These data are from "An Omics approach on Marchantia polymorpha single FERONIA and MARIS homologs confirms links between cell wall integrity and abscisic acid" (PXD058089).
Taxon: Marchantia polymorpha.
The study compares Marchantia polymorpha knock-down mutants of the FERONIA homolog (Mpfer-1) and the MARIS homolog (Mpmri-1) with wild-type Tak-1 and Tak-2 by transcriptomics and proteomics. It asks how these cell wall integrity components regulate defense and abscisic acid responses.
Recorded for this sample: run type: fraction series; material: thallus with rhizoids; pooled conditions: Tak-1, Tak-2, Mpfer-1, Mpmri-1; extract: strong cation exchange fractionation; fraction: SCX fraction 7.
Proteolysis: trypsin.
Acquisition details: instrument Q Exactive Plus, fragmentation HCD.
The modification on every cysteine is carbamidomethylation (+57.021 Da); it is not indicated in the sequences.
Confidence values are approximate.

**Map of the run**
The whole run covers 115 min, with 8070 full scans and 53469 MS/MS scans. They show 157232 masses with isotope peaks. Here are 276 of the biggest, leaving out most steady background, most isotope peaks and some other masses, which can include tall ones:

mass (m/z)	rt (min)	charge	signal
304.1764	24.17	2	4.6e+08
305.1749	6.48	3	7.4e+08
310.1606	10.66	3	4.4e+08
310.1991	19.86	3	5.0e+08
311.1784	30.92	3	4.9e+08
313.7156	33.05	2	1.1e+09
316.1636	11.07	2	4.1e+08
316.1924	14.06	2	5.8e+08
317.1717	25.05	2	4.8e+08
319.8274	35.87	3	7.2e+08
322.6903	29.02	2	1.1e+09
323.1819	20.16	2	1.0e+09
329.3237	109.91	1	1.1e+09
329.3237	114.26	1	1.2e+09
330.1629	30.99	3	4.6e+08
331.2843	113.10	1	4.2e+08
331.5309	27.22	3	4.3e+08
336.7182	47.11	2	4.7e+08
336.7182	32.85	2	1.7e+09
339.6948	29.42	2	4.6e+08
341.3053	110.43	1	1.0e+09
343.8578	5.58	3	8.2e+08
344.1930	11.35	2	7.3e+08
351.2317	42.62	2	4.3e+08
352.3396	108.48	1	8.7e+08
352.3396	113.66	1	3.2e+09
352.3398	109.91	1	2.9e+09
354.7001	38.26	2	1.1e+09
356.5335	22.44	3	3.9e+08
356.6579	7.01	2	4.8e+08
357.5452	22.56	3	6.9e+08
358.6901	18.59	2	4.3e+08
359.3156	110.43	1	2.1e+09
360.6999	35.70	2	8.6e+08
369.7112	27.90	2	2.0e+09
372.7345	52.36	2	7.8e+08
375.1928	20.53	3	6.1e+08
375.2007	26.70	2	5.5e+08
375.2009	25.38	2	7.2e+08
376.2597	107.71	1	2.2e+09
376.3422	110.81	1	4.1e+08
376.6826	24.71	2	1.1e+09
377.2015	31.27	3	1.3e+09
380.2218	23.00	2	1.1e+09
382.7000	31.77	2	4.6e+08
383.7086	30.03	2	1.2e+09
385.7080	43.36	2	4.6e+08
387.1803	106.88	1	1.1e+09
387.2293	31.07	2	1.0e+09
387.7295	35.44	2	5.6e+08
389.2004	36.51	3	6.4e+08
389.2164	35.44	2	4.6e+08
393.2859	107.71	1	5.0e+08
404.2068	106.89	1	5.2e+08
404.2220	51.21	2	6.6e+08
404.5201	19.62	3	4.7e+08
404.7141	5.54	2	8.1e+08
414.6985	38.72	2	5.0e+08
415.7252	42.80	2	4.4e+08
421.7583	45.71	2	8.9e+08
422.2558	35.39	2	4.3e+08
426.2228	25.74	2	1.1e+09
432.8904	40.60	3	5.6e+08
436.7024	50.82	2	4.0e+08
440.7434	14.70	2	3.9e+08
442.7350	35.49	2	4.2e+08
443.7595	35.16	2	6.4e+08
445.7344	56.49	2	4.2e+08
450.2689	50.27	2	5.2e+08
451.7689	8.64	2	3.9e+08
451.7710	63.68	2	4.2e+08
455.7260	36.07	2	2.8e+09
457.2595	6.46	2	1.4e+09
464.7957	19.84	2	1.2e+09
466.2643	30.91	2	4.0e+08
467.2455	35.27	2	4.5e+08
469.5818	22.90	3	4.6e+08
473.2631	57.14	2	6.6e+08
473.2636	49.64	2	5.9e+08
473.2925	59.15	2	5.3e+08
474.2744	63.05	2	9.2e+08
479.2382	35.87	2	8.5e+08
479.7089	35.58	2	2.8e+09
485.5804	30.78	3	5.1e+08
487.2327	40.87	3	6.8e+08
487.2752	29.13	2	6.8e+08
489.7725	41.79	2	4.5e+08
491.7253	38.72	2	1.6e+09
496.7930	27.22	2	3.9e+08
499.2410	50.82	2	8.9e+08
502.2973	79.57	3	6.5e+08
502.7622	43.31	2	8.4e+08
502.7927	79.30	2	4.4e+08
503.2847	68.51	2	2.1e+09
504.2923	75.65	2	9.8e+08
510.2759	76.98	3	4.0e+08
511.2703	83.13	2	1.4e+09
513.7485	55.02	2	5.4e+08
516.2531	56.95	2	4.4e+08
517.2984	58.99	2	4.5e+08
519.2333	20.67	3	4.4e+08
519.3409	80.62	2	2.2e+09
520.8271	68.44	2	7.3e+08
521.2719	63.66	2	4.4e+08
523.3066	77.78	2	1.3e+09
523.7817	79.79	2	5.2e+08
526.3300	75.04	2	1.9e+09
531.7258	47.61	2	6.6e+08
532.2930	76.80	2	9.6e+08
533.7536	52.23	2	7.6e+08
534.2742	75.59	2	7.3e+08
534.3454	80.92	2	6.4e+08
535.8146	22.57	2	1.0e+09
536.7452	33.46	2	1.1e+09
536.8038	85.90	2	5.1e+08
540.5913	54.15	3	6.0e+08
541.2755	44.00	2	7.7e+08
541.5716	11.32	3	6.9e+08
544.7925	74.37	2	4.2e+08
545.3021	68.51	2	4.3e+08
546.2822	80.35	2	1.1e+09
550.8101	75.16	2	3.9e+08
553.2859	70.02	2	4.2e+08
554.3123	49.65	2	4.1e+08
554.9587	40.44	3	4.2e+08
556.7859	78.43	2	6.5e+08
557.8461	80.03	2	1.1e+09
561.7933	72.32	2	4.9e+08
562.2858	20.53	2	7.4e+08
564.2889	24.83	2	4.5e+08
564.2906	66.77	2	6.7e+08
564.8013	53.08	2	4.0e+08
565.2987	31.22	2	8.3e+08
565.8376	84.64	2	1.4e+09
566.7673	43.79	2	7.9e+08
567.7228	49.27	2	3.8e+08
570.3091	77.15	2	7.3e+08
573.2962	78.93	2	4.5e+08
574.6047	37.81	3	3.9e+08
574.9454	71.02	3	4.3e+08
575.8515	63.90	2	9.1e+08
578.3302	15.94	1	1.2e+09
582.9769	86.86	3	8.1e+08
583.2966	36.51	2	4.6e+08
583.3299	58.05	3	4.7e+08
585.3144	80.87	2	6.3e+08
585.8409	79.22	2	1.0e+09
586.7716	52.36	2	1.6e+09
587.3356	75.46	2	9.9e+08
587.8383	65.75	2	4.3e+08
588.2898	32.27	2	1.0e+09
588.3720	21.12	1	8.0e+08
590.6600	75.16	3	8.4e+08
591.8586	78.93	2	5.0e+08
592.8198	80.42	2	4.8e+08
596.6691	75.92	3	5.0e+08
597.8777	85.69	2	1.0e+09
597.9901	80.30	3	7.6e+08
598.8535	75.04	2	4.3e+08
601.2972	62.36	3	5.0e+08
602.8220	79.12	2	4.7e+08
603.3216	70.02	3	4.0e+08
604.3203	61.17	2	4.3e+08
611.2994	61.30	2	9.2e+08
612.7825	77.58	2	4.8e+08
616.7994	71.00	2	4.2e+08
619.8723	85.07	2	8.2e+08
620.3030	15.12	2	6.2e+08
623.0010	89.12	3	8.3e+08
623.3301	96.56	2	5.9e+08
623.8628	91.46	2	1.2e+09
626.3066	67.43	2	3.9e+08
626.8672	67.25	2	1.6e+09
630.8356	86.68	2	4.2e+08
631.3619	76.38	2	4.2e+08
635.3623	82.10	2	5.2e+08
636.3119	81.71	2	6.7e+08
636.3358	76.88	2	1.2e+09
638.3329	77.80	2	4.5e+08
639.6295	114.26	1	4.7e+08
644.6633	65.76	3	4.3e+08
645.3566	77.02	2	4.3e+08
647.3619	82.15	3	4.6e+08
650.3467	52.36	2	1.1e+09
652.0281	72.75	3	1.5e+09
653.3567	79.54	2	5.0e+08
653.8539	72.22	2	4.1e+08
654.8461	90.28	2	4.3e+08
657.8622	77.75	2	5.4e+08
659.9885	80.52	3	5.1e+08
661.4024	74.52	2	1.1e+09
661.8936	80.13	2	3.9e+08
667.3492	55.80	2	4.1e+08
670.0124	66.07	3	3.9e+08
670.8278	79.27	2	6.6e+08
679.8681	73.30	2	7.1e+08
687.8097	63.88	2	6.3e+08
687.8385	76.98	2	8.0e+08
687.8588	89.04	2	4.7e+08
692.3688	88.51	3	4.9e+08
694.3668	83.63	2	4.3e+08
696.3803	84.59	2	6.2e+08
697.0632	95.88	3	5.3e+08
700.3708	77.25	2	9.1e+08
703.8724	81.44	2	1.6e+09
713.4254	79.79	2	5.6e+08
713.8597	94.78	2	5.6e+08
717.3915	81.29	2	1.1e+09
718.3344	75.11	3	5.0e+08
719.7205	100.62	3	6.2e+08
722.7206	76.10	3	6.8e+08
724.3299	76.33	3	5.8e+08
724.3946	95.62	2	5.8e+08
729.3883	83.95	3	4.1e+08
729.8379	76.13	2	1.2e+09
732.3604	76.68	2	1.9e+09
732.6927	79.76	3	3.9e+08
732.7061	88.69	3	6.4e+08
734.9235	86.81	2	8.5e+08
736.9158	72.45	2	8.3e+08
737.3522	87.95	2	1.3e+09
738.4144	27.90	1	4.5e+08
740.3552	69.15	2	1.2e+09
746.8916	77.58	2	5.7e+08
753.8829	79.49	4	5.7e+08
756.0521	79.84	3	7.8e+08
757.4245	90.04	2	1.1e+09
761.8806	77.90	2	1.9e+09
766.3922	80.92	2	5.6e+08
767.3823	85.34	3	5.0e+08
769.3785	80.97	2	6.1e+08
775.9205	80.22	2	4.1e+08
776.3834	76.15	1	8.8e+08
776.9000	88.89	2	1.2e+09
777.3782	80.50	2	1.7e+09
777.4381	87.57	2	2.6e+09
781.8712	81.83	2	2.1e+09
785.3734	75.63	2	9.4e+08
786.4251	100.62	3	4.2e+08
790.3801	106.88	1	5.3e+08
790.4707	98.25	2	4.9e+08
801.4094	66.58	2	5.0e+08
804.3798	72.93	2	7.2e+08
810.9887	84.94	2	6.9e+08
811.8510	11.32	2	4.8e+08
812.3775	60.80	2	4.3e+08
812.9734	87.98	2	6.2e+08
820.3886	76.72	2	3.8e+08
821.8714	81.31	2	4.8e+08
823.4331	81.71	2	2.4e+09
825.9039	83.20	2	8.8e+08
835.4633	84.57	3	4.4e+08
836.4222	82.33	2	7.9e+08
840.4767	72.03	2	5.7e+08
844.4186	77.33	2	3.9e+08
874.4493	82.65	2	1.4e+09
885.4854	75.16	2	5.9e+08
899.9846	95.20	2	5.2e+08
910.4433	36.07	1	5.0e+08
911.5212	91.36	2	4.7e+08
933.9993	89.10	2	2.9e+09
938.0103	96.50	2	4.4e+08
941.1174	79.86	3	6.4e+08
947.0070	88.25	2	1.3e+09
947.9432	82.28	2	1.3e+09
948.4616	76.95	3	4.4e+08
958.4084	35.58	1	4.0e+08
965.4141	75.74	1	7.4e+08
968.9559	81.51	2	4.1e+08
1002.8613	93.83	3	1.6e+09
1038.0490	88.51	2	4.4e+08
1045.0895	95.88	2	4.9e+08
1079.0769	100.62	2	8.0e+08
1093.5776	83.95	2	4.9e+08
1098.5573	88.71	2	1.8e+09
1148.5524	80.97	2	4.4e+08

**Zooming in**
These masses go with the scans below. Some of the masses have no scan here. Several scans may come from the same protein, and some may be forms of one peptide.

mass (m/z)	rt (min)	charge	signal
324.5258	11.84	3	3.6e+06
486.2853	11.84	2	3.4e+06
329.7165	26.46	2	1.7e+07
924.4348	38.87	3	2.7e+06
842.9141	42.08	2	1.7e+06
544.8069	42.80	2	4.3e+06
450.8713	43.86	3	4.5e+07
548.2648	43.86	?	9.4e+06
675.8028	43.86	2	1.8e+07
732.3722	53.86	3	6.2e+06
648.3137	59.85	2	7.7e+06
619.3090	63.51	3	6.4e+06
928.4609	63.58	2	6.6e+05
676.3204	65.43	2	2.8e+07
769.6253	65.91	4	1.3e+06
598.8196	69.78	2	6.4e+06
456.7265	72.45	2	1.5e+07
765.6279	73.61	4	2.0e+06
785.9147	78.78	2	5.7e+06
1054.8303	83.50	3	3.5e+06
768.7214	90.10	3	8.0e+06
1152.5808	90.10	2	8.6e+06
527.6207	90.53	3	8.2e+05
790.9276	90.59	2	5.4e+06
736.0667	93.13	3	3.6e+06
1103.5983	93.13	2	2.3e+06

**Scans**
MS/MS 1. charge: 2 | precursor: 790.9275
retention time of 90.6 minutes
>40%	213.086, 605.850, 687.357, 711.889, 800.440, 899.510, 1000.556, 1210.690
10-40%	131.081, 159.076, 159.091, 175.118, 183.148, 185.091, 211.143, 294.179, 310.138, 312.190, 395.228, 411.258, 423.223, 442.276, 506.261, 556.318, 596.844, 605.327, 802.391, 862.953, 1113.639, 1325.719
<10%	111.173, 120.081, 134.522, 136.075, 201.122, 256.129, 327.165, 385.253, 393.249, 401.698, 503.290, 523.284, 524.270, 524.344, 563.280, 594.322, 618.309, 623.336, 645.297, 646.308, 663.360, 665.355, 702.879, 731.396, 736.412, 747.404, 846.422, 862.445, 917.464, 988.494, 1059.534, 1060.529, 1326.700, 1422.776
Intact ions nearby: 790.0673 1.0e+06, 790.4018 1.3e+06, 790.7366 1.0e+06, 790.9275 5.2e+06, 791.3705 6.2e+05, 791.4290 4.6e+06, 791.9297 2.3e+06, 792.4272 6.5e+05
Marked peaks: 131.08 a2; 159.08 b2; 175.12 y1; 183.15 internal-PL-CO; 185.09 internal-PD-CO; 201.12 internal-TV; 211.14 internal-PL; 213.09 internal-PD; 256.13 b3; 294.18 internal-PLT-H2O; 310.14 internal-PDP; 312.19 internal-PLT; 385.25 y3; 411.26 internal-PLTV; 423.22 internal-PDPL; 442.28 y4; 524.27 internal-PDPLT; 524.34 internal-PLTVI; 556.32 y5; 563.28 b6-H2O; 596.84 y11-H2O++; 605.85 y11++; 623.34 internal-PDPLTV; 663.36 y12++; 687.36 y6; 702.88 y13-H2O++; 711.89 y13++; 747.40 y14++; 800.44 y7; 899.51 y8; 1000.56 y9; 1113.64 y10; 1210.69 y11; 1325.72 y12; 1422.78 y13
Call: SAPDPLTVIMNGPIR
How sure: 0.99
Source protein: Carboxypeptidase (AXG93_4875s1090, A0A176WML6)

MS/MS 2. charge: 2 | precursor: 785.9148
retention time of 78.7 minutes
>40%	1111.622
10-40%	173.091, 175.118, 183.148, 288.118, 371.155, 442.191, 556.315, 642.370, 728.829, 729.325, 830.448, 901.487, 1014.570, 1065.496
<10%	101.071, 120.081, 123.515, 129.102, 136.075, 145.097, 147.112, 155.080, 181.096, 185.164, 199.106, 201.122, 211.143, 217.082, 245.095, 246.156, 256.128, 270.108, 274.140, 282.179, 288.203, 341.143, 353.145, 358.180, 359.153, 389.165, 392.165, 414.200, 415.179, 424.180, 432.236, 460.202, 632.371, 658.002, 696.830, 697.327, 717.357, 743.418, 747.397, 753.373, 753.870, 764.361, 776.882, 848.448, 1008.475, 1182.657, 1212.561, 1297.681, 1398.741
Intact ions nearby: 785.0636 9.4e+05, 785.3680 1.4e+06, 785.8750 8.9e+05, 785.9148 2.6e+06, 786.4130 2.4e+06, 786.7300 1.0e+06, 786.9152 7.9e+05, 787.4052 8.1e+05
Marked peaks: 145.10 a2; 155.08 b2-H2O; 173.09 b2; 175.12 y1; 181.10 internal-TP-H2O; 183.15 internal-PL-CO; 199.11 internal-TP; 211.14 internal-PL; 217.08 internal-TD; 246.16 y2; 256.13 b3-H2O; 270.11 internal-ATD-H2O; 274.14 b3; 282.18 internal-APL; 288.12 internal-ATD; 359.15 internal-ATDA; 371.16 b4-H2O; 389.17 b4; 432.24 y3; 442.19 b5-H2O; 460.20 b5; 556.32 y10++; 642.37 y5; 743.42 y6; 830.45 y7; 901.49 y8; 1014.57 y9; 1111.62 y10; 1182.66 y11; 1297.68 y12; 1398.74 y13
Call: TATDAPLASTPIWAR
How sure: 0.99
Source protein: 2-phosphoglycerate kinase (MARPO_0072s0015, A0A2R6WN27)

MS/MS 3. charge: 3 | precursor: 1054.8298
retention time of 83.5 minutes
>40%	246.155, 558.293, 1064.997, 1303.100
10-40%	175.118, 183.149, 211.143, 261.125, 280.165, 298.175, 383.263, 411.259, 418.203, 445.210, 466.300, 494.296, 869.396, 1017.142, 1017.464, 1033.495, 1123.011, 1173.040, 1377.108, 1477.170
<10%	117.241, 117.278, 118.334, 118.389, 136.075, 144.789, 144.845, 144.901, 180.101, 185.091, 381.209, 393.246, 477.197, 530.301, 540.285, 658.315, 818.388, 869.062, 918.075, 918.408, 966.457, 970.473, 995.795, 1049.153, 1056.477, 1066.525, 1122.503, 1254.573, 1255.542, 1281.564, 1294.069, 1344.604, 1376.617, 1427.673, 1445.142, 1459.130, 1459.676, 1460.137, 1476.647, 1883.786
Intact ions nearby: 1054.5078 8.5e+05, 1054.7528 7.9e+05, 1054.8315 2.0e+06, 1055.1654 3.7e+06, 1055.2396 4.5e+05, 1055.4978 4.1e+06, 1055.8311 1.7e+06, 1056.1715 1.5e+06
Marked peaks: 136.08 Imm-Y; 175.12 y1; 183.15 a2; 185.09 internal-PS; 211.14 b2; 246.16 y2; 261.13 internal-LM(ox); 280.17 b3-H2O; 298.18 b3; 383.26 a4; 393.25 b4-H2O; 411.26 b4; 418.20 y4; 445.21 internal-PSLM(ox); 477.20 internal-PYTD; 494.30 b5-CH4SO; 530.30 a5; 540.29 b5-H2O; 558.29 b5; 658.32 y12++; 1033.50 precursor-CH4SO+++; 1049.15 precursor-NH3+++; 1056.48 y19-NH3++; 1065.00 y19++; 1122.50 y20++; 1123.01 y20++ isotope; 1254.57 y22++; 1303.10 y23++; 1344.60 y24-CH4SO++; 1376.62 y24++; 1377.11 y24++ isotope
Call: LPSLM(ox)PYTDPTTSYYTPPFRPTSDGDAR
How sure: 0.90
Source protein: GBF-interacting protein 1 N-terminal domain-containing protein (AXG93_3415s1270, A0A176WEL4)

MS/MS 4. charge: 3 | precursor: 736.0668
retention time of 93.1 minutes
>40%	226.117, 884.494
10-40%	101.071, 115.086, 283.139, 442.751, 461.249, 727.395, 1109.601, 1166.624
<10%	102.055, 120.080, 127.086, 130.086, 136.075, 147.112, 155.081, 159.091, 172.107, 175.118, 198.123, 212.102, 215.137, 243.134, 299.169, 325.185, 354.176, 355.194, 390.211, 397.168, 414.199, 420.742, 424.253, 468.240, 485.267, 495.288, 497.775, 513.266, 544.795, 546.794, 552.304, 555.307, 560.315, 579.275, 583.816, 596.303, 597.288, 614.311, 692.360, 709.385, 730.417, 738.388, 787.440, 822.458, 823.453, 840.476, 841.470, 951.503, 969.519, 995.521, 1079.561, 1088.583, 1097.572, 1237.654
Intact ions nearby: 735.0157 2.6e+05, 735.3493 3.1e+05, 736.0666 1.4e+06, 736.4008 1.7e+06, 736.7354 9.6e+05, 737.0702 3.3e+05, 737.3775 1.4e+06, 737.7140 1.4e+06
Marked peaks: 101.07 a1; 102.06 Imm-E; 127.09 internal-GP-CO; 130.09 y1-NH3; 147.11 y1; 155.08 internal-GP; 159.09 Imm-W; 198.12 internal-PQ-CO; 212.10 internal-PGG; 215.14 internal-TL; 226.12 internal-PQ; 243.13 internal-LE; 283.14 internal-GPQ; 299.17 b3; 325.19 internal-PGGL; 354.18 internal-AGPQ; 390.21 y3; 397.17 b4-NH3; 414.20 b4; 424.25 internal-PGGLV; 442.75 y9++; 461.25 y4; 485.27 a5; 495.29 internal-PGGLVA; 513.27 b5; 546.79 y11-NH3++; 555.31 y11++; 560.32 y5; 583.82 y12++; 596.30 b6-H2O; 597.29 b6-NH3; 614.31 b6; 709.39 b7-H2O; 727.40 b7; 730.42 y7; 787.44 y8; 823.45 b8-NH3; 840.48 b8; 884.49 y9; 951.50 b9-H2O; 969.52 b9; 995.52 y10-NH3; 1079.56 b11-H2O; 1097.57 b11; 1109.60 y11; 1166.62 y12; 1237.65 y13
Call: QGLDVTLLEAGPQPGGLVAGWK
How sure: 0.99
Source protein: 5'-3' exonuclease domain-containing protein (AXG93_773s1620, A0A176WC09)

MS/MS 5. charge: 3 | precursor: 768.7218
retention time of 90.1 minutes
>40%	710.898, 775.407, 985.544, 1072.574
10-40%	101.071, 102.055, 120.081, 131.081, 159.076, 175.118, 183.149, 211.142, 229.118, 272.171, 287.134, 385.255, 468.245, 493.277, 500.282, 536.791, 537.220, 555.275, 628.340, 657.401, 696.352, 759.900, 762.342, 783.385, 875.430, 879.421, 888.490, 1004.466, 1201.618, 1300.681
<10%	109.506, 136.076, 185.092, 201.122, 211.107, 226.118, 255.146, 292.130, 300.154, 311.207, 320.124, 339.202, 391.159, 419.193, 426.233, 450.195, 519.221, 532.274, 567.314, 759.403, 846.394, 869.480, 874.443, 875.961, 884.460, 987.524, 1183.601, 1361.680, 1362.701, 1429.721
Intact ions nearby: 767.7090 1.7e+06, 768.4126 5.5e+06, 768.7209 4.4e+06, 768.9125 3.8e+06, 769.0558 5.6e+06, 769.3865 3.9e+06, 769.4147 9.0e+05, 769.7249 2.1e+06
Marked peaks: 101.07 Imm-Q; 102.06 Imm-E; 120.08 Imm-F; 131.08 a2; 136.08 Imm-Y; 159.08 b2; 175.12 y1; 183.15 internal-PI-CO; 185.09 internal-SP; 201.12 internal-EV-CO; 211.11 internal-EV-H2O; 211.14 internal-PI; 226.12 internal-PAG; 229.12 internal-EV; 255.15 y2-NH3; 272.17 y2; 287.13 b3; 292.13 internal-QY; 300.15 internal-GLE; 339.20 internal-PAGL; 385.26 y3; 391.16 internal-FQD; 419.19 internal-YSPA; 450.20 b4; 468.25 internal-PAGLE; 493.28 y8++; 500.28 y4; 519.22 b5-H2O; 536.79 y9++; 567.31 internal-PAGLEV; 628.34 y5; 762.34 b8; 775.41 y6; 875.43 b9; 884.46 y16++; 888.49 y7; 985.54 y8; 1004.47 b10; 1072.57 y9; 1183.60 y10-H2O; 1201.62 y10; 1300.68 y11; 1429.72 y12
Call: SAQYSPAGLEVESPIFQDLPR
How sure: 0.99
Source protein: 5'-3' exonuclease domain-containing protein (AXG93_773s1620, A0A176WC09)

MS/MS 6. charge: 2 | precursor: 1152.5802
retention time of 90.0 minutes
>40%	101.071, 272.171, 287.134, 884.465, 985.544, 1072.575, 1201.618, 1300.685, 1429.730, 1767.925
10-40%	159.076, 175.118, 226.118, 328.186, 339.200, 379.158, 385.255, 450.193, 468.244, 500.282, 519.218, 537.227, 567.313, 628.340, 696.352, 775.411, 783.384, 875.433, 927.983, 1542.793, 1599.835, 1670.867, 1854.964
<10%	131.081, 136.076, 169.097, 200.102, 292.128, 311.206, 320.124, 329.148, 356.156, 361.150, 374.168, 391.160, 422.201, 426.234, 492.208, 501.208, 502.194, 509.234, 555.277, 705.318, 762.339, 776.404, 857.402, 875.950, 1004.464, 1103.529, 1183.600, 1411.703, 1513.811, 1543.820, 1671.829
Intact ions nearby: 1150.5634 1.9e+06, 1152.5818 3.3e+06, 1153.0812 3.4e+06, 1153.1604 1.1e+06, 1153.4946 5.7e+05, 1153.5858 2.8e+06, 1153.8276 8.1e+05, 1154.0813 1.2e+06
Same neutral mass as scan 5, in a different charge state and at about the same time. Recurring here: that scan's y5, y6, y8, y9, y10, y11, y12 and y16++.
Marked peaks: 101.07 Imm-Q; 131.08 a2; 136.08 Imm-Y; 159.08 b2; 169.10 internal-PA; 175.12 y1; 200.10 internal-AQ; 226.12 internal-PAG; 272.17 y2; 287.13 b3; 292.13 internal-QY; 339.20 internal-PAGL; 361.15 internal-QYS-H2O; 379.16 internal-QYS; 385.26 y3; 391.16 internal-FQD; 422.20 a4; 450.19 b4; 468.24 internal-PAGLE; 500.28 y4; 509.23 a5; 519.22 b5-H2O; 537.23 b5; 567.31 internal-PAGLEV; 628.34 y5; 705.32 b7; 762.34 b8; 775.41 y6; 875.95 y16-NH3++; 884.47 y16++; 927.98 y17++; 985.54 y8; 1004.46 b10; 1072.58 y9; 1103.53 b11; 1183.60 y10-H2O; 1201.62 y10; 1300.69 y11; 1429.73 y12; 1599.84 y14; 1670.87 y15; 1767.93 y16; 1854.96 y17
Call: SAQYSPAGLEVESPIFQDLPR
How sure: 0.99
Source protein: 5'-3' exonuclease domain-containing protein (AXG93_773s1620, A0A176WC09)

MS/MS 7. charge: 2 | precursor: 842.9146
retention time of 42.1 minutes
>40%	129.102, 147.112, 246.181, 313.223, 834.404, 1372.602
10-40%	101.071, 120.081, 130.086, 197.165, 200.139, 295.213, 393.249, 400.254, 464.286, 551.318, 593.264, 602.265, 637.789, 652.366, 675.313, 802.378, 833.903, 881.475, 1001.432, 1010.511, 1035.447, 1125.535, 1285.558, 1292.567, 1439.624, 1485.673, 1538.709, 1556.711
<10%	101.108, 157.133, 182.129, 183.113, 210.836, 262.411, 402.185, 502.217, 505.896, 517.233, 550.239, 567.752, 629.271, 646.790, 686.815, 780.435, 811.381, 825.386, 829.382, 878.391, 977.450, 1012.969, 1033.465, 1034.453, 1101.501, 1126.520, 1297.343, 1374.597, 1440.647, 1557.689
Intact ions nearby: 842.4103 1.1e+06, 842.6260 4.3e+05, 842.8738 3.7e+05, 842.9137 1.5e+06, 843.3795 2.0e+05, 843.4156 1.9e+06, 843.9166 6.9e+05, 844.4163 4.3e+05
Marked peaks: 101.07 Imm-Q; 101.11 a1; 120.08 Imm-F; 129.10 y1-H2O; 130.09 y1-NH3; 147.11 y1; 182.13 b2-H2O; 183.11 b2-NH3; 200.14 b2; 246.18 y2; 295.21 b3-H2O; 313.22 b3; 393.25 y3; 400.25 b4; 464.29 y4; 517.23 b9++; 551.32 y5; 567.75 b10++; 602.27 b11-H2O++; 637.79 b12-H2O++; 646.79 b12++; 652.37 y6; 675.31 b6; 833.90 precursor-H2O++; 834.40 precursor-NH3++; 881.48 y8; 1010.51 y9; 1033.47 b9; 1125.54 y10; 1285.56 y11; 1292.57 b12; 1372.60 y12; 1439.62 b13; 1485.67 y13; 1538.71 b14; 1556.71 y14
Call: KAISCDETQTSAFVK
How sure: 0.99
Source protein: Carboxypeptidase (AXG93_4875s1090, A0A176WML6)

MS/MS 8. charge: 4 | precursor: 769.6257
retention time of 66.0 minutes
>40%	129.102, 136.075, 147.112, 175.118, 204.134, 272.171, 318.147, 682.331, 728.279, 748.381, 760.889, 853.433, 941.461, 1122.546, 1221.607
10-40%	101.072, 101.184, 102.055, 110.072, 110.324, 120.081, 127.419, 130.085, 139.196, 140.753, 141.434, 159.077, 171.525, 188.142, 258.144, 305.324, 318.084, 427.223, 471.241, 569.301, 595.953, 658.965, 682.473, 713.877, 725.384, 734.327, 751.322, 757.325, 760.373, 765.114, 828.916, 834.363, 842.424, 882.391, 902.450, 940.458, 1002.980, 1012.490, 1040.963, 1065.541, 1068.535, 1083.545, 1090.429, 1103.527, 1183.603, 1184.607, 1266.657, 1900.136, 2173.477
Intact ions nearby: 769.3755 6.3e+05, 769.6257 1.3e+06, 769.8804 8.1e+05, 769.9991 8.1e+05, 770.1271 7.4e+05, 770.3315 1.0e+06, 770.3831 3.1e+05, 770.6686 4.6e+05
Marked peaks: 102.06 Imm-E; 110.07 Imm-H; 129.10 y1-H2O; 130.09 y1-NH3; 147.11 y1; 204.13 y2; 471.24 y9++; 569.30 y5; 713.88 b13++; 725.38 y7; 765.11 precursor-NH3++++; 828.92 b15++; 842.42 b8; 882.39 y17++; 902.45 b16++; 941.46 y9; 1002.98 y19++; 1012.49 y10; 1065.54 y11-H2O; 1083.55 y11; 1183.60 b11; 1184.61 b11 isotope
Call: KPELSTADVELKDETM(ox)TSAASEGVHIDGK as its M+1 isotope
How sure: 0.99
Source protein: 2-phosphoglycerate kinase (MARPO_0072s0015, A0A2R6WN27)

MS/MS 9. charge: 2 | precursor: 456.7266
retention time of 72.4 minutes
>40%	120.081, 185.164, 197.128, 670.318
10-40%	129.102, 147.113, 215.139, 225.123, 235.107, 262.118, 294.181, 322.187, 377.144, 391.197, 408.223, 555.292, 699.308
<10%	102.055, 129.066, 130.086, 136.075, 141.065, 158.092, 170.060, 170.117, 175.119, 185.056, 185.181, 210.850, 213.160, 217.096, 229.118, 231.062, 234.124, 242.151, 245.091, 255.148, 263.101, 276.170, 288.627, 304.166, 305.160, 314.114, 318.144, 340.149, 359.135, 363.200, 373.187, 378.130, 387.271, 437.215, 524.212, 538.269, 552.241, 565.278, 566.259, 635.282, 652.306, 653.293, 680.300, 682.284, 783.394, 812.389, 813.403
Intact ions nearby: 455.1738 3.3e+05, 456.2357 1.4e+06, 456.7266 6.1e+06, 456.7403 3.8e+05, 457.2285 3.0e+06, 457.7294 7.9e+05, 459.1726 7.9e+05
Marked peaks: 102.06 a1; 120.08 Imm-F; 129.10 y1-H2O; 130.09 y1-NH3; 147.11 y1; 215.14 a2; 225.12 b2-H2O; 229.12 internal-LD; 234.12 internal-FN-CO; 235.11 internal-DF-CO; 262.12 internal-FN; 263.10 internal-DF; 276.17 y2-H2O; 294.18 y2; 340.15 b3-H2O; 377.14 internal-DFN; 391.20 y3-NH3; 408.22 y3; 524.21 internal-DFNF; 538.27 y4-NH3; 555.29 y4; 652.31 y5-H2O; 653.29 y5-NH3; 670.32 y5
Call: ELDFNFK
How sure: 0.99
Source protein: Carboxypeptidase (AXG93_4875s1090, A0A176WML6)
Probable co-eluting peptide: VIFDDFR (2+, m/z 456.23): 175.12 y1; 213.16 b2; 322.19 y2; 437.22 y3; 552.24 y4; 699.31 y5; 812.39 y6

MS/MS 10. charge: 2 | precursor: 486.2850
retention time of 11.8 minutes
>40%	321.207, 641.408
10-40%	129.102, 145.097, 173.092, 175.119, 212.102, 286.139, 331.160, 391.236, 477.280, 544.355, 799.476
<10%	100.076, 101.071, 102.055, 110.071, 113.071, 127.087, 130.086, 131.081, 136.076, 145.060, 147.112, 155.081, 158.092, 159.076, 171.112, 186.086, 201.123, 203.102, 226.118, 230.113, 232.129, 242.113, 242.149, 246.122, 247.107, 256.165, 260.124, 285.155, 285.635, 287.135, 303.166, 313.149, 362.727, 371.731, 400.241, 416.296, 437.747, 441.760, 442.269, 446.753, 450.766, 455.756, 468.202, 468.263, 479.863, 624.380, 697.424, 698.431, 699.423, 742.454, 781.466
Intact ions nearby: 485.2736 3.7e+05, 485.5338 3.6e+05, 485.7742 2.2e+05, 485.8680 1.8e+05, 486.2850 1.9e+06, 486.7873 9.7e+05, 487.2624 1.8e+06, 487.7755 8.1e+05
Marked peaks: 131.08 internal-TG-CO; 145.10 a2; 155.08 b2-H2O; 158.09 y1-NH3; 159.08 internal-TG; 173.09 b2; 175.12 y1; 212.10 b3-H2O; 226.12 internal-PGA; 230.11 b3; 242.11 internal-TGT-H2O; 242.15 internal-GAI; 260.12 internal-TGT; 303.17 a4; 313.15 b4-H2O; 321.21 y6++; 331.16 b4; 362.73 y7-H2O++; 371.73 y7++; 391.24 y8-H2O++; 400.24 y8++; 416.30 y3; 441.76 y9-H2O++; 450.77 y9++; 477.28 precursor-H2O++; 544.36 y5; 624.38 y6-NH3; 641.41 y6; 742.45 y7; 781.47 y8-H2O; 799.48 y8
Call: ATGTPGAIKR
How sure: 0.99
Source protein: GBF-interacting protein 1 N-terminal domain-containing protein (AXG93_3415s1270, A0A176WEL4)

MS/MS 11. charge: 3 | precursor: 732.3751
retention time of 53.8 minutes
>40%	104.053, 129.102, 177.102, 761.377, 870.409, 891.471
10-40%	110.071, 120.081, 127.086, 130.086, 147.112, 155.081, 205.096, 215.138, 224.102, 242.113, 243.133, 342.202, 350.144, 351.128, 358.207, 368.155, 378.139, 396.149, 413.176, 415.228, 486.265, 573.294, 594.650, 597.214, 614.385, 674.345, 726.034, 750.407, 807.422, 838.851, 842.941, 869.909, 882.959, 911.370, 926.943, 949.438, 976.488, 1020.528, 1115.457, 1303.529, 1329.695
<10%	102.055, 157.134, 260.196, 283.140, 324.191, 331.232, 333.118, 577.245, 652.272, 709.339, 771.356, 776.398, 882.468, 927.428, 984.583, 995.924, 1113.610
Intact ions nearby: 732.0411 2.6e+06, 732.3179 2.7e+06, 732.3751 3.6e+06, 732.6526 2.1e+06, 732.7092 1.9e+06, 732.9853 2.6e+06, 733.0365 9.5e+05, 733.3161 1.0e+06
Marked peaks: 102.06 Imm-E; 127.09 a2; 129.10 y1-H2O; 130.09 y1-NH3; 147.11 y1; 155.08 b2; 224.10 b3-H2O; 242.11 b3; 260.20 y2; 283.14 internal-NPA; 331.23 y3; 396.15 b5-NH3; 413.18 b5; 614.39 y6; 726.03 precursor-H2O+++; 750.41 y15++; 807.42 y16++; 842.94 y17++; 882.47 y18-H2O++; 882.96 y18-NH3++; 891.47 y18++; 984.58 y10; 1329.70 y13
Call: GPSGNPANGLSEEGANKPSVALK as its M+1 isotope
How sure: 0.99
Source protein: 2-phosphoglycerate kinase (MARPO_0072s0015, A0A2R6WN27)

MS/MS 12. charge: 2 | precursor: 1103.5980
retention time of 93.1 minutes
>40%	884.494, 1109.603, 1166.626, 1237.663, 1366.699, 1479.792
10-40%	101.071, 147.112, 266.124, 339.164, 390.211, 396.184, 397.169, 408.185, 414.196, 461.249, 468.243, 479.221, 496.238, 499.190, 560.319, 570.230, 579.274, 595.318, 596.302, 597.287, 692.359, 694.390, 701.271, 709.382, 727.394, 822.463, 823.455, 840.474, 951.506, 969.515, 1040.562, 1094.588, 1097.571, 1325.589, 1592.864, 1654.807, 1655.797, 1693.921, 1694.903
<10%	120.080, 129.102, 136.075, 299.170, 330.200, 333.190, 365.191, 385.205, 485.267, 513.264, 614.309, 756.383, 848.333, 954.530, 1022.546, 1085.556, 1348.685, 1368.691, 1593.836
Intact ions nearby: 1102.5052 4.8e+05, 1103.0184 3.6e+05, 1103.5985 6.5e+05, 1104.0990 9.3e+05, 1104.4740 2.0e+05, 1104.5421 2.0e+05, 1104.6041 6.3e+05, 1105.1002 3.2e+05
Same neutral mass as scan 4, in a different charge state and at about the same time. The peaks in common include scan 4's y1, y3, y4, y5, y9, y11, y12 and y13.
Marked peaks: 101.07 a1; 129.10 y1-H2O; 147.11 y1; 299.17 b3; 333.19 y2; 385.21 internal-GLDV; 390.21 y3; 396.18 b4-H2O; 397.17 b4-NH3; 414.20 b4; 461.25 y4; 485.27 a5; 496.24 b5-NH3; 513.26 b5; 560.32 y5; 596.30 b6-H2O; 597.29 b6-NH3; 614.31 b6; 709.38 b7-H2O; 727.39 b7; 822.46 b8-H2O; 823.46 b8-NH3; 840.47 b8; 884.49 y9; 951.51 b9-H2O; 969.52 b9; 1022.55 b10-H2O; 1040.56 b10; 1094.59 precursor-H2O++; 1097.57 b11; 1109.60 y11; 1166.63 y12; 1237.66 y13; 1348.69 y14-H2O; 1366.70 y14; 1479.79 y15; 1592.86 y16; 1693.92 y17
Call: QGLDVTLLEAGPQPGGLVAGWK
How sure: 0.99
Source protein: 5'-3' exonuclease domain-containing protein (AXG93_773s1620, A0A176WC09)

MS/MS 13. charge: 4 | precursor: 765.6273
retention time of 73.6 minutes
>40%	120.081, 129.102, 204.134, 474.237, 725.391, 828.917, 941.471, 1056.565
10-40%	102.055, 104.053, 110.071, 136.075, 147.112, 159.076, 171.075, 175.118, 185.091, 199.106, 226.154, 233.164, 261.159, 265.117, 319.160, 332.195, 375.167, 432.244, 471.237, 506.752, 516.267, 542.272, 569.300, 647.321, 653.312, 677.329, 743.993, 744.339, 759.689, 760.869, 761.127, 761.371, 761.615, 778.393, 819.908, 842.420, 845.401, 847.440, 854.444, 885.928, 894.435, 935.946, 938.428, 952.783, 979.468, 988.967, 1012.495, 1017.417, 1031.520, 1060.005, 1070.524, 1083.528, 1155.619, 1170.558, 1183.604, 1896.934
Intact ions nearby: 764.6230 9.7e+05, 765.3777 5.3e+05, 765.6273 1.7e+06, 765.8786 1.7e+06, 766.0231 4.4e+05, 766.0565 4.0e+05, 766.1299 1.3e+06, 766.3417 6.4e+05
Marked peaks: 102.06 Imm-E; 104.05 Imm-M; 110.07 Imm-H; 129.10 y1-H2O; 147.11 y1; 159.08 internal-SA; 204.13 y2; 226.15 b2; 319.16 y3; 432.24 y4; 471.24 y9++; 506.75 y10++; 542.27 y11++; 569.30 y5; 725.39 y7; 760.87 precursor-H2O++++; 761.13 precursor-NH3++++; 761.37 precursor-NH3++++ isotope; 761.62 precursor-NH3++++ 2nd isotope; 778.39 b14++; 819.91 b15-H2O++; 828.92 b15++; 842.42 b8; 854.44 y8; 885.93 b16-NH3++; 894.44 b16++; 935.95 b17-H2O++; 938.43 y18++; 941.47 y9; 979.47 b18-H2O++; 1012.50 y10; 1070.52 b10; 1083.53 y11; 1155.62 a11; 1170.56 y12; 1183.60 b11
Call: KPELSTADVELKDETMTSAASEGVHIDGK as its M+1 isotope
How sure: 0.99
Source protein: 2-phosphoglycerate kinase (MARPO_0072s0015, A0A2R6WN27)

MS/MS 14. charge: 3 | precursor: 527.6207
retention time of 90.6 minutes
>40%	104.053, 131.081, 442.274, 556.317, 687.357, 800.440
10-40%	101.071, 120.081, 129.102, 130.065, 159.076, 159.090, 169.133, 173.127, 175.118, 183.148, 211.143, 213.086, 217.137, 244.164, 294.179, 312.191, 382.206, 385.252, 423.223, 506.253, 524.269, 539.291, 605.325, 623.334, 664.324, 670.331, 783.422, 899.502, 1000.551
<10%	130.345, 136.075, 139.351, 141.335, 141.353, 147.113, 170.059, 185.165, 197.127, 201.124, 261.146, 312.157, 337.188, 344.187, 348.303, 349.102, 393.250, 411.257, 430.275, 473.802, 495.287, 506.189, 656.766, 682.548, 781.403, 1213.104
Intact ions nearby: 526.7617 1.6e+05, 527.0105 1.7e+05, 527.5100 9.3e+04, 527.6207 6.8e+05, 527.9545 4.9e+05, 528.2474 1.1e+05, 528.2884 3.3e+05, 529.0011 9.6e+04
The same neutral mass as scan 1, in a different charge state and at about the same time. The peaks in common include scan 1's y1, y3, y4, y5, y6, y7, y8 and y9.
Marked peaks: 104.05 Imm-M; 131.08 a2; 159.08 b2; 173.13 internal-TV-CO; 175.12 y1; 183.15 internal-PL-CO; 201.12 internal-TV; 211.14 internal-PL; 213.09 internal-PD; 294.18 internal-PLT-H2O; 312.19 internal-PLT; 344.19 y6++; 382.21 internal-NGPI; 385.25 y3; 411.26 internal-PLTV; 423.22 internal-PDPL; 442.27 y4; 524.27 internal-PDPLT; 539.29 y5-NH3; 556.32 y5; 623.33 internal-PDPLTV; 664.32 b7-H2O; 670.33 y6-NH3; 687.36 y6; 781.40 b8; 783.42 y7-NH3; 800.44 y7; 899.50 y8; 1000.55 y9
Call: SAPDPLTVIMNGPIR
How sure: 0.99
Source protein: Carboxypeptidase (AXG93_4875s1090, A0A176WML6)

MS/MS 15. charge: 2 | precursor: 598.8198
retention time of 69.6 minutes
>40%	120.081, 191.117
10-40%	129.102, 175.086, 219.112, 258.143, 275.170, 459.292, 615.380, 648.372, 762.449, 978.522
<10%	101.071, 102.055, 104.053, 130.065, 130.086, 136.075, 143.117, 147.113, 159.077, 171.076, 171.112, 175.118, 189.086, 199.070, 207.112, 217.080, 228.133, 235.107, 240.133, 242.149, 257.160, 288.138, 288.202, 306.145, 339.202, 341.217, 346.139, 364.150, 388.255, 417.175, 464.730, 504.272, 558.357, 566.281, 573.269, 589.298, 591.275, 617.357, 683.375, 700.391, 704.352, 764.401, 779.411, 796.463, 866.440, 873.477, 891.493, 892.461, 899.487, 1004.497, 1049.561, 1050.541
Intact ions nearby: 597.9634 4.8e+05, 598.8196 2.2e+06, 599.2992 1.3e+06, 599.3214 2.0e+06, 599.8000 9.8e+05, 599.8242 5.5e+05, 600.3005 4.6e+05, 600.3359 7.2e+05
Marked peaks: 101.07 Imm-Q; 102.06 Imm-E; 120.08 Imm-F; 129.10 y1-H2O; 130.09 y1-NH3; 143.12 internal-VA-CO; 147.11 y1; 159.08 internal-AS; 171.11 internal-VA; 189.09 internal-SE-CO; 191.12 a2; 199.07 internal-SE-H2O; 217.08 internal-SE; 219.11 b2; 228.13 internal-GVA; 242.15 internal-IQ; 257.16 y2-H2O; 258.14 y2-NH3; 275.17 y2; 288.14 b3-H2O; 306.15 b3; 341.22 internal-GVAI; 346.14 internal-SEF-H2O; 364.15 internal-SEF; 388.26 y3; 417.18 b4-H2O; 459.29 y4; 558.36 y5; 615.38 y6; 762.45 y7; 873.48 y8-H2O; 891.49 y8; 978.52 y9; 1049.56 y10
Call: FASEFGVAIQK
How sure: 0.99
Source protein: Carboxypeptidase (AXG93_4875s1090, A0A176WML6)

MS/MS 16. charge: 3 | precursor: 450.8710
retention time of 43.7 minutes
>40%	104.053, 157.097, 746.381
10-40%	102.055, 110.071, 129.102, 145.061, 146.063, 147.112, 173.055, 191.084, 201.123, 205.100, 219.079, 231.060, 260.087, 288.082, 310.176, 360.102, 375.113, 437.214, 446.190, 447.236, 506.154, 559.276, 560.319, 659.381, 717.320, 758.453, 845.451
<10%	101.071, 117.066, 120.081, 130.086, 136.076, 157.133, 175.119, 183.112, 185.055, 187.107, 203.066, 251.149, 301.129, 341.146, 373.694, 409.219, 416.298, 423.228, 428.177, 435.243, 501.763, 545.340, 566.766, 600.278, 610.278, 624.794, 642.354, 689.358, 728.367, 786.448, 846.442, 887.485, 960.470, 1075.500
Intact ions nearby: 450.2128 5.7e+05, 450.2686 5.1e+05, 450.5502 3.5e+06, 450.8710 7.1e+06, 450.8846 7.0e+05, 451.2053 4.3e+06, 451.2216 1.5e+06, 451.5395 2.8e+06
Marked peaks: 102.06 Imm-E; 104.05 Imm-M; 110.07 Imm-H; 117.07 internal-SG-CO; 129.10 y1-H2O; 130.09 y1-NH3; 136.08 Imm-Y; 145.06 internal-SG; 147.11 y1; 157.10 internal-VG; 173.06 internal-GD; 191.08 a2; 203.07 internal-DD-CO; 219.08 b2; 231.06 internal-DD; 251.15 internal-LH; 260.09 internal-SGD; 288.08 internal-GDD; 301.13 internal-HY; 310.18 y2; 373.69 y6++; 375.11 internal-SGDD; 423.23 y7++; 437.21 internal-GELH; 447.24 y3; 506.15 b5; 560.32 y4; 566.77 y10++; 610.28 y11++; 689.36 y5; 728.37 y6-H2O; 746.38 y6; 845.45 y7; 960.47 y8; 1075.50 y9
Call: MSGDDVGELHYK
How sure: 0.99
Source protein: Proteasome subunit beta (AXG93_4542s1530, A0A176W2G2)
Probable co-eluting peptide: TMDDEVNELRK (3+, m/z 450.55): 416.30 y3; 545.34 y4; 659.38 y5; 758.45 y6

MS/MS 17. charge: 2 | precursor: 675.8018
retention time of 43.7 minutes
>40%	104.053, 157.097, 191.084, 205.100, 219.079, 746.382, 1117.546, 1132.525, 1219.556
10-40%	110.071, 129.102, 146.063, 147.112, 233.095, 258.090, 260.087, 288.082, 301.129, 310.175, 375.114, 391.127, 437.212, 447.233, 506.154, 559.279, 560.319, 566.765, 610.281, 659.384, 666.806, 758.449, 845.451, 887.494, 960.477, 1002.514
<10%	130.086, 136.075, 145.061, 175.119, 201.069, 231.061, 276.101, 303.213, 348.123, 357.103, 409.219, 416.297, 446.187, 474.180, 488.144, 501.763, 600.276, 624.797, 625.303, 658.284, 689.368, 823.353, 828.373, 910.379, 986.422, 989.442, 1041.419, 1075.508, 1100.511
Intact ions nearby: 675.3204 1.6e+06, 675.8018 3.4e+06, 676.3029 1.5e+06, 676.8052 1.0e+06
The same neutral mass as scan 16, at another charge and at about the same time. The peaks in common include scan 16's y3, y4, y6, y7, y8, y9, y10++ and y11++.
Marked peaks: 104.05 Imm-M; 110.07 Imm-H; 129.10 y1-H2O; 130.09 y1-NH3; 136.08 Imm-Y; 145.06 internal-SG; 147.11 y1; 157.10 internal-VG; 191.08 a2; 201.07 b2-H2O; 219.08 b2; 231.06 internal-DD; 258.09 b3-H2O; 260.09 internal-SGD; 276.10 b3; 288.08 internal-GDD; 301.13 internal-HY; 310.18 y2; 375.11 internal-SGDD; 391.13 b4; 437.21 internal-GELH; 447.23 y3; 488.14 b5-H2O; 506.15 b5; 560.32 y4; 566.77 y10++; 610.28 y11++; 746.38 y6; 845.45 y7; 960.48 y8; 1041.42 b10; 1075.51 y9; 1132.53 y10; 1219.56 y11
Call: MSGDDVGELHYK
How sure: 0.99
Source protein: Proteasome subunit beta (AXG93_4542s1530, A0A176W2G2)
Probable co-eluting peptide: TMDDEVNELRK (2+, m/z 675.32): 233.10 b2; 303.21 y2; 348.12 b3; 416.30 y3; 659.38 y5; 758.45 y6; 887.49 y7; 1002.51 y8; 1117.55 y9

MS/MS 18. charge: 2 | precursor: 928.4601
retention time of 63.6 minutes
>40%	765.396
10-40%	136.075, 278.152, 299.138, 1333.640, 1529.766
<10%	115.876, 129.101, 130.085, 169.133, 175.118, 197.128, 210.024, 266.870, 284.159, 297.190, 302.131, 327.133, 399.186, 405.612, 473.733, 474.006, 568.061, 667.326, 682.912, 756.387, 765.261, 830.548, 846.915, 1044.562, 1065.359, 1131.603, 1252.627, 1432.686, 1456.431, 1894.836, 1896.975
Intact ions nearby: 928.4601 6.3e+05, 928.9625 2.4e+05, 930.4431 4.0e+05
Marked peaks: 129.10 y1-H2O; 130.09 y1-NH3; 136.08 Imm-Y; 169.13 internal-PV-CO; 197.13 internal-PV; 278.15 y2; 299.14 a2; 302.13 internal-VSD; 327.13 b2; 667.33 y12++; 756.39 y14-H2O++; 765.40 y14++; 846.92 y15++; 1044.56 y9; 1131.60 y10; 1333.64 y12; 1529.77 y14
Call: YYPVSDSPAEKEIVMK
How sure: 0.90
Source protein: Proteasome subunit beta (AXG93_4542s1530, A0A176W2G2)

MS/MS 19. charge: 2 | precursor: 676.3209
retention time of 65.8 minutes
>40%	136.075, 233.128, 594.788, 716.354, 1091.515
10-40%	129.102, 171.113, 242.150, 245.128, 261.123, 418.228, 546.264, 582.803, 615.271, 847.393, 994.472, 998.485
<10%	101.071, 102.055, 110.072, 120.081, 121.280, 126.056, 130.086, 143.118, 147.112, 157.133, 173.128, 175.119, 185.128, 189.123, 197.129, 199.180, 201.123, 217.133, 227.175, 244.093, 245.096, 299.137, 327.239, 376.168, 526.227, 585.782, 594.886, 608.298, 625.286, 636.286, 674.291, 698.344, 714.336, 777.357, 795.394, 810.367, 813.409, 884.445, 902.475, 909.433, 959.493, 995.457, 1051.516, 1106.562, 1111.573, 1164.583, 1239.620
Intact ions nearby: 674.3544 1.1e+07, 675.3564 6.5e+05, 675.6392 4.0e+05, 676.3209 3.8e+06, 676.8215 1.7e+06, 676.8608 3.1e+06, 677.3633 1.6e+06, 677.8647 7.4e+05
Marked peaks: 120.08 Imm-F; 129.10 y1-H2O; 130.09 y1-NH3; 136.08 Imm-Y; 147.11 y1; 217.13 internal-PF-CO; 233.13 a2; 245.13 internal-PF; 261.12 b2; 299.14 internal-PSN; 376.17 internal-PFM; 418.23 y4; 546.26 y10++; 585.78 y11-H2O++; 594.79 y11++; 636.29 b5; 674.29 internal-PFMPSN; 698.34 y7-H2O; 716.35 y7; 847.39 y8; 994.47 y9; 1091.52 y10
Call: YPPFMPSNPSSK
How sure: 0.99
Source protein: GBF-interacting protein 1 N-terminal domain-containing protein (AXG93_3415s1270, A0A176WEL4)

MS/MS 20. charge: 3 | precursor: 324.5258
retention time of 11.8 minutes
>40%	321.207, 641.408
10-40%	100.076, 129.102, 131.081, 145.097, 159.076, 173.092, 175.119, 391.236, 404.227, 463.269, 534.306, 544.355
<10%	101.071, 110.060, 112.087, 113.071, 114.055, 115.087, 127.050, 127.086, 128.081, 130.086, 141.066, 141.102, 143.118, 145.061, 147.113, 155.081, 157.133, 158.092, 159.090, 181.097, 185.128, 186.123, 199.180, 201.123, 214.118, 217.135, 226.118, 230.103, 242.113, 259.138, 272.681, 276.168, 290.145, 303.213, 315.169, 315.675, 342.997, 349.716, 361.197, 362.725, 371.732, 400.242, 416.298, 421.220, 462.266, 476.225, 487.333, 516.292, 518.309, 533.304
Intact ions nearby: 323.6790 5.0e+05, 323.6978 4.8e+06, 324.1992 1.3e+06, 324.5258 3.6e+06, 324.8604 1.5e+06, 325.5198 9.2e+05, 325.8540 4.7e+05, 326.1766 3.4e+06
Same neutral mass as scan 10, in a different charge state and at about the same time. Shared peaks include scan 10's b2, y1, y3, y5, y6, y6++, y7++ and y8++.
Marked peaks: 112.09 Imm-R-NH3; 131.08 internal-TG-CO; 141.07 internal-TG-H2O; 145.10 a2; 155.08 b2-H2O; 157.13 internal-AI-CO; 158.09 y1-NH3; 159.08 internal-TG; 173.09 b2; 175.12 y1; 185.13 internal-AI; 226.12 internal-PGA; 272.68 y5++; 303.21 y2; 321.21 y6++; 362.73 y7-H2O++; 371.73 y7++; 391.24 y8-H2O++; 400.24 y8++; 416.30 y3; 487.33 y4; 544.36 y5; 641.41 y6
Call: ATGTPGAIKR
How sure: 0.99
Source protein: GBF-interacting protein 1 N-terminal domain-containing protein (AXG93_3415s1270, A0A176WEL4)

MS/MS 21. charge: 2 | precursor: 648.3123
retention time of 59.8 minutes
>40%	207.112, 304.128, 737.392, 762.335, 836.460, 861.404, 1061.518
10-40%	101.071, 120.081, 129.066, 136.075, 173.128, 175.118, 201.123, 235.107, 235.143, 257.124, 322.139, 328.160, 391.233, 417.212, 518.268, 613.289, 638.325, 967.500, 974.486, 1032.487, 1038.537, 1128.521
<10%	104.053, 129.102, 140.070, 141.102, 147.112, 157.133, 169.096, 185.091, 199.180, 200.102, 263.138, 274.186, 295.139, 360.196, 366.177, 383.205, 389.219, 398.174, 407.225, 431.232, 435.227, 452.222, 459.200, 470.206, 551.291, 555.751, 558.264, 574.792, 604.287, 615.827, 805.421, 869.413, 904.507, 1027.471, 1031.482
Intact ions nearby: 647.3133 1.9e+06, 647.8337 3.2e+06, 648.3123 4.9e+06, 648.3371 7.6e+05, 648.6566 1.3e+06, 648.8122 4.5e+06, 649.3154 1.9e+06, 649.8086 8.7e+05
Marked peaks: 120.08 Imm-F; 173.13 internal-SL-CO; 175.12 y1; 201.12 internal-SL; 207.11 a2; 235.11 b2; 257.12 internal-ANA; 304.13 b3-H2O; 322.14 b3; 360.20 y3; 407.23 a4; 417.21 b4-H2O; 431.23 y4; 435.23 b4; 518.27 y5; 762.34 y7; 861.40 y8; 974.49 y9; 1061.52 y10
Call: SFSLVDESANAR
How sure: 0.99
Source protein: Carboxypeptidase (AXG93_4875s1090, A0A176WML6)

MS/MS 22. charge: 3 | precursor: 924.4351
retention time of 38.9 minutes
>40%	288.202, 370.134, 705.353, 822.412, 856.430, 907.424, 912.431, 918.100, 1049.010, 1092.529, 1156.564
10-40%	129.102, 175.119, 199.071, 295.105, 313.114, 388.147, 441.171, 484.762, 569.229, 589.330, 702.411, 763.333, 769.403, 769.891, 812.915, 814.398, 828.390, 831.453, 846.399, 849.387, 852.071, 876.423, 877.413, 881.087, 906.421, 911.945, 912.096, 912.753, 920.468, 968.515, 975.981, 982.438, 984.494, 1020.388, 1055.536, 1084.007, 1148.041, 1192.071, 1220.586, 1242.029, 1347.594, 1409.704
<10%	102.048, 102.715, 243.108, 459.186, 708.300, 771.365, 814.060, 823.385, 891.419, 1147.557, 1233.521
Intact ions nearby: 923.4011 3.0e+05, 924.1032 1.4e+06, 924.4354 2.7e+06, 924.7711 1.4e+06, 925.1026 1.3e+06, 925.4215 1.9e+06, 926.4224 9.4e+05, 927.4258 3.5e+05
Marked peaks: 175.12 y1; 199.07 b2-H2O; 243.11 internal-NGA; 288.20 y2; 313.11 b3-H2O; 370.13 b4-H2O; 388.15 b4; 441.17 b5-H2O; 459.19 b5; 484.76 y8++; 569.23 b6-H2O; 589.33 y5; 702.41 y6; 705.35 y12++; 769.40 y13++; 812.92 y14++; 814.06 y22+++; 814.40 y22+++ isotope; 831.45 y7; 852.07 y23+++; 856.43 y15++; 881.09 y24+++; 911.95 y16-NH3++; 918.10 precursor-H2O+++; 920.47 y16++; 968.52 y8; 975.98 y17-NH3++; 984.49 y17++; 1049.01 y18++; 1055.54 y9; 1084.01 y19-NH3++; 1092.53 y19++; 1147.56 y20-H2O++; 1148.04 y20-NH3++; 1156.56 y20++; 1192.07 y21++; 1220.59 y22++; 1242.03 b23++; 1409.70 y12
Call: ESNGAQSEQQSSKPEQSHEITAELR as its M+1 isotope
How sure: 0.99
Source protein: 2-phosphoglycerate kinase (MARPO_0072s0015, A0A2R6WN27)

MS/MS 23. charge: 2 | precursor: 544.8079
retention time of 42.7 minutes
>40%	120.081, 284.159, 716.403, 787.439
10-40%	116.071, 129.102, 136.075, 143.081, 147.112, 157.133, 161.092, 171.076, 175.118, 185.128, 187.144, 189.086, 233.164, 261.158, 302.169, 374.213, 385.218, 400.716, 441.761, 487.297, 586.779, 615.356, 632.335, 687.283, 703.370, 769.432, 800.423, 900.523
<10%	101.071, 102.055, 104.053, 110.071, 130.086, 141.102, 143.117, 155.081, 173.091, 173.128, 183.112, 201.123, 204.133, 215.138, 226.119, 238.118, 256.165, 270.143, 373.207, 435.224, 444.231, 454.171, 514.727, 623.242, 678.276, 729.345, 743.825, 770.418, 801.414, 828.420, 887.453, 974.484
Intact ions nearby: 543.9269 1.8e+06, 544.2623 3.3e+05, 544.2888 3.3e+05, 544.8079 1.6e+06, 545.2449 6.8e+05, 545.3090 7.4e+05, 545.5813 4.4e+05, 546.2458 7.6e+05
Marked peaks: 101.07 Imm-Q; 155.08 internal-AT-H2O; 157.13 internal-IA-CO; 161.09 a2; 171.08 b2-H2O; 173.09 internal-AT; 175.12 y1; 185.13 internal-IA; 187.14 internal-TI-CO; 189.09 b2; 215.14 internal-TI; 284.16 b3-H2O; 302.17 b3; 373.21 b4; 374.21 y3; 385.22 y7-H2O++; 441.76 y8-H2O++; 487.30 y4; 615.36 y5; 716.40 y6; 769.43 y7-H2O; 770.42 y7-NH3; 787.44 y7; 900.52 y8
Call: STIATQLAQR
How sure: 0.99
Source protein: 2-phosphoglycerate kinase (MARPO_0072s0015, A0A2R6WN27)

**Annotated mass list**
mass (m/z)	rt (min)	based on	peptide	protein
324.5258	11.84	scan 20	ATGTPGAIKR	GBF-interacting protein 1 N-terminal domain-containing protein (A0A176WEL4)
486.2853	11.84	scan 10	ATGTPGAIKR	GBF-interacting protein 1 N-terminal domain-containing protein (A0A176WEL4)
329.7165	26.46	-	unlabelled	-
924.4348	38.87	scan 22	ESNGAQSEQQSSKPEQSHEITAELR as its M+1 isotope	2-phosphoglycerate kinase (A0A2R6WN27)
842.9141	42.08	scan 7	KAISCDETQTSAFVK	Carboxypeptidase (A0A176WML6)
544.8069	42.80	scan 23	STIATQLAQR	2-phosphoglycerate kinase (A0A2R6WN27)
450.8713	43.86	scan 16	MSGDDVGELHYK	Proteasome subunit beta (A0A176W2G2)
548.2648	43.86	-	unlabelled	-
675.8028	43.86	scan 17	MSGDDVGELHYK	Proteasome subunit beta (A0A176W2G2)
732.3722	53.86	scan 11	GPSGNPANGLSEEGANKPSVALK as its M+1 isotope	2-phosphoglycerate kinase (A0A2R6WN27)
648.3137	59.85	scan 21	SFSLVDESANAR	Carboxypeptidase (A0A176WML6)
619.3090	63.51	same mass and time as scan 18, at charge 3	YYPVSDSPAEKEIVMK	Proteasome subunit beta (A0A176W2G2)
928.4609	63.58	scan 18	YYPVSDSPAEKEIVMK	Proteasome subunit beta (A0A176W2G2)
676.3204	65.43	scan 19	YPPFMPSNPSSK	GBF-interacting protein 1 N-terminal domain-containing protein (A0A176WEL4)
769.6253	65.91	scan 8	KPELSTADVELKDETM(ox)TSAASEGVHIDGK as its M+1 isotope	2-phosphoglycerate kinase (A0A2R6WN27)
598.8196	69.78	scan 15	FASEFGVAIQK	Carboxypeptidase (A0A176WML6)
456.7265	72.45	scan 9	ELDFNFK	Carboxypeptidase (A0A176WML6)
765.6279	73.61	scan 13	KPELSTADVELKDETMTSAASEGVHIDGK as its M+1 isotope	2-phosphoglycerate kinase (A0A2R6WN27)
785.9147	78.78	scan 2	TATDAPLASTPIWAR	2-phosphoglycerate kinase (A0A2R6WN27)
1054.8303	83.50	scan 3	LPSLM(ox)PYTDPTTSYYTPPFRPTSDGDAR	GBF-interacting protein 1 N-terminal domain-containing protein (A0A176WEL4)
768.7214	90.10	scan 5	SAQYSPAGLEVESPIFQDLPR	5'-3' exonuclease domain-containing protein (A0A176WC09)
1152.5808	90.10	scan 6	SAQYSPAGLEVESPIFQDLPR	5'-3' exonuclease domain-containing protein (A0A176WC09)
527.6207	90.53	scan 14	SAPDPLTVIMNGPIR	Carboxypeptidase (A0A176WML6)
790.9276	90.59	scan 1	SAPDPLTVIMNGPIR	Carboxypeptidase (A0A176WML6)
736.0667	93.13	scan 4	QGLDVTLLEAGPQPGGLVAGWK	5'-3' exonuclease domain-containing protein (A0A176WC09)
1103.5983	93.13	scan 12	QGLDVTLLEAGPQPGGLVAGWK	5'-3' exonuclease domain-containing protein (A0A176WC09)

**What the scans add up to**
- Scans 1, 7, 9, 14, 15 and 21: 5 peptides of Carboxypeptidase (AXG93_4875s1090, A0A176WML6). These scans cover residues 205-215, 219-225, 249-260, 329-343 and 425-439 of its 501 residues.
- Scans 2, 8, 11, 13, 22 and 23: 5 peptides of 2-phosphoglycerate kinase (MARPO_0072s0015, A0A2R6WN27). These scans cover residues 147-156, 174-188, 250-274, 301-329 and 375-397 of its 527 residues.
- Scans 3, 10, 19 and 20: 3 peptides of GBF-interacting protein 1 N-terminal domain-containing protein (AXG93_3415s1270, A0A176WEL4). These scans cover residues 278-287 and 635-674 of its 975 residues.
- Scans 4, 5, 6 and 12: 2 peptides of 5'-3' exonuclease domain-containing protein (AXG93_773s1620, A0A176WC09). These scans cover residues 552-573 and 654-674 of its 1081 residues.
- Scans 16, 17 and 18: 2 peptides of Proteasome subunit beta (AXG93_4542s1530, A0A176W2G2). These scans cover residues 246-273 of its 279 residues.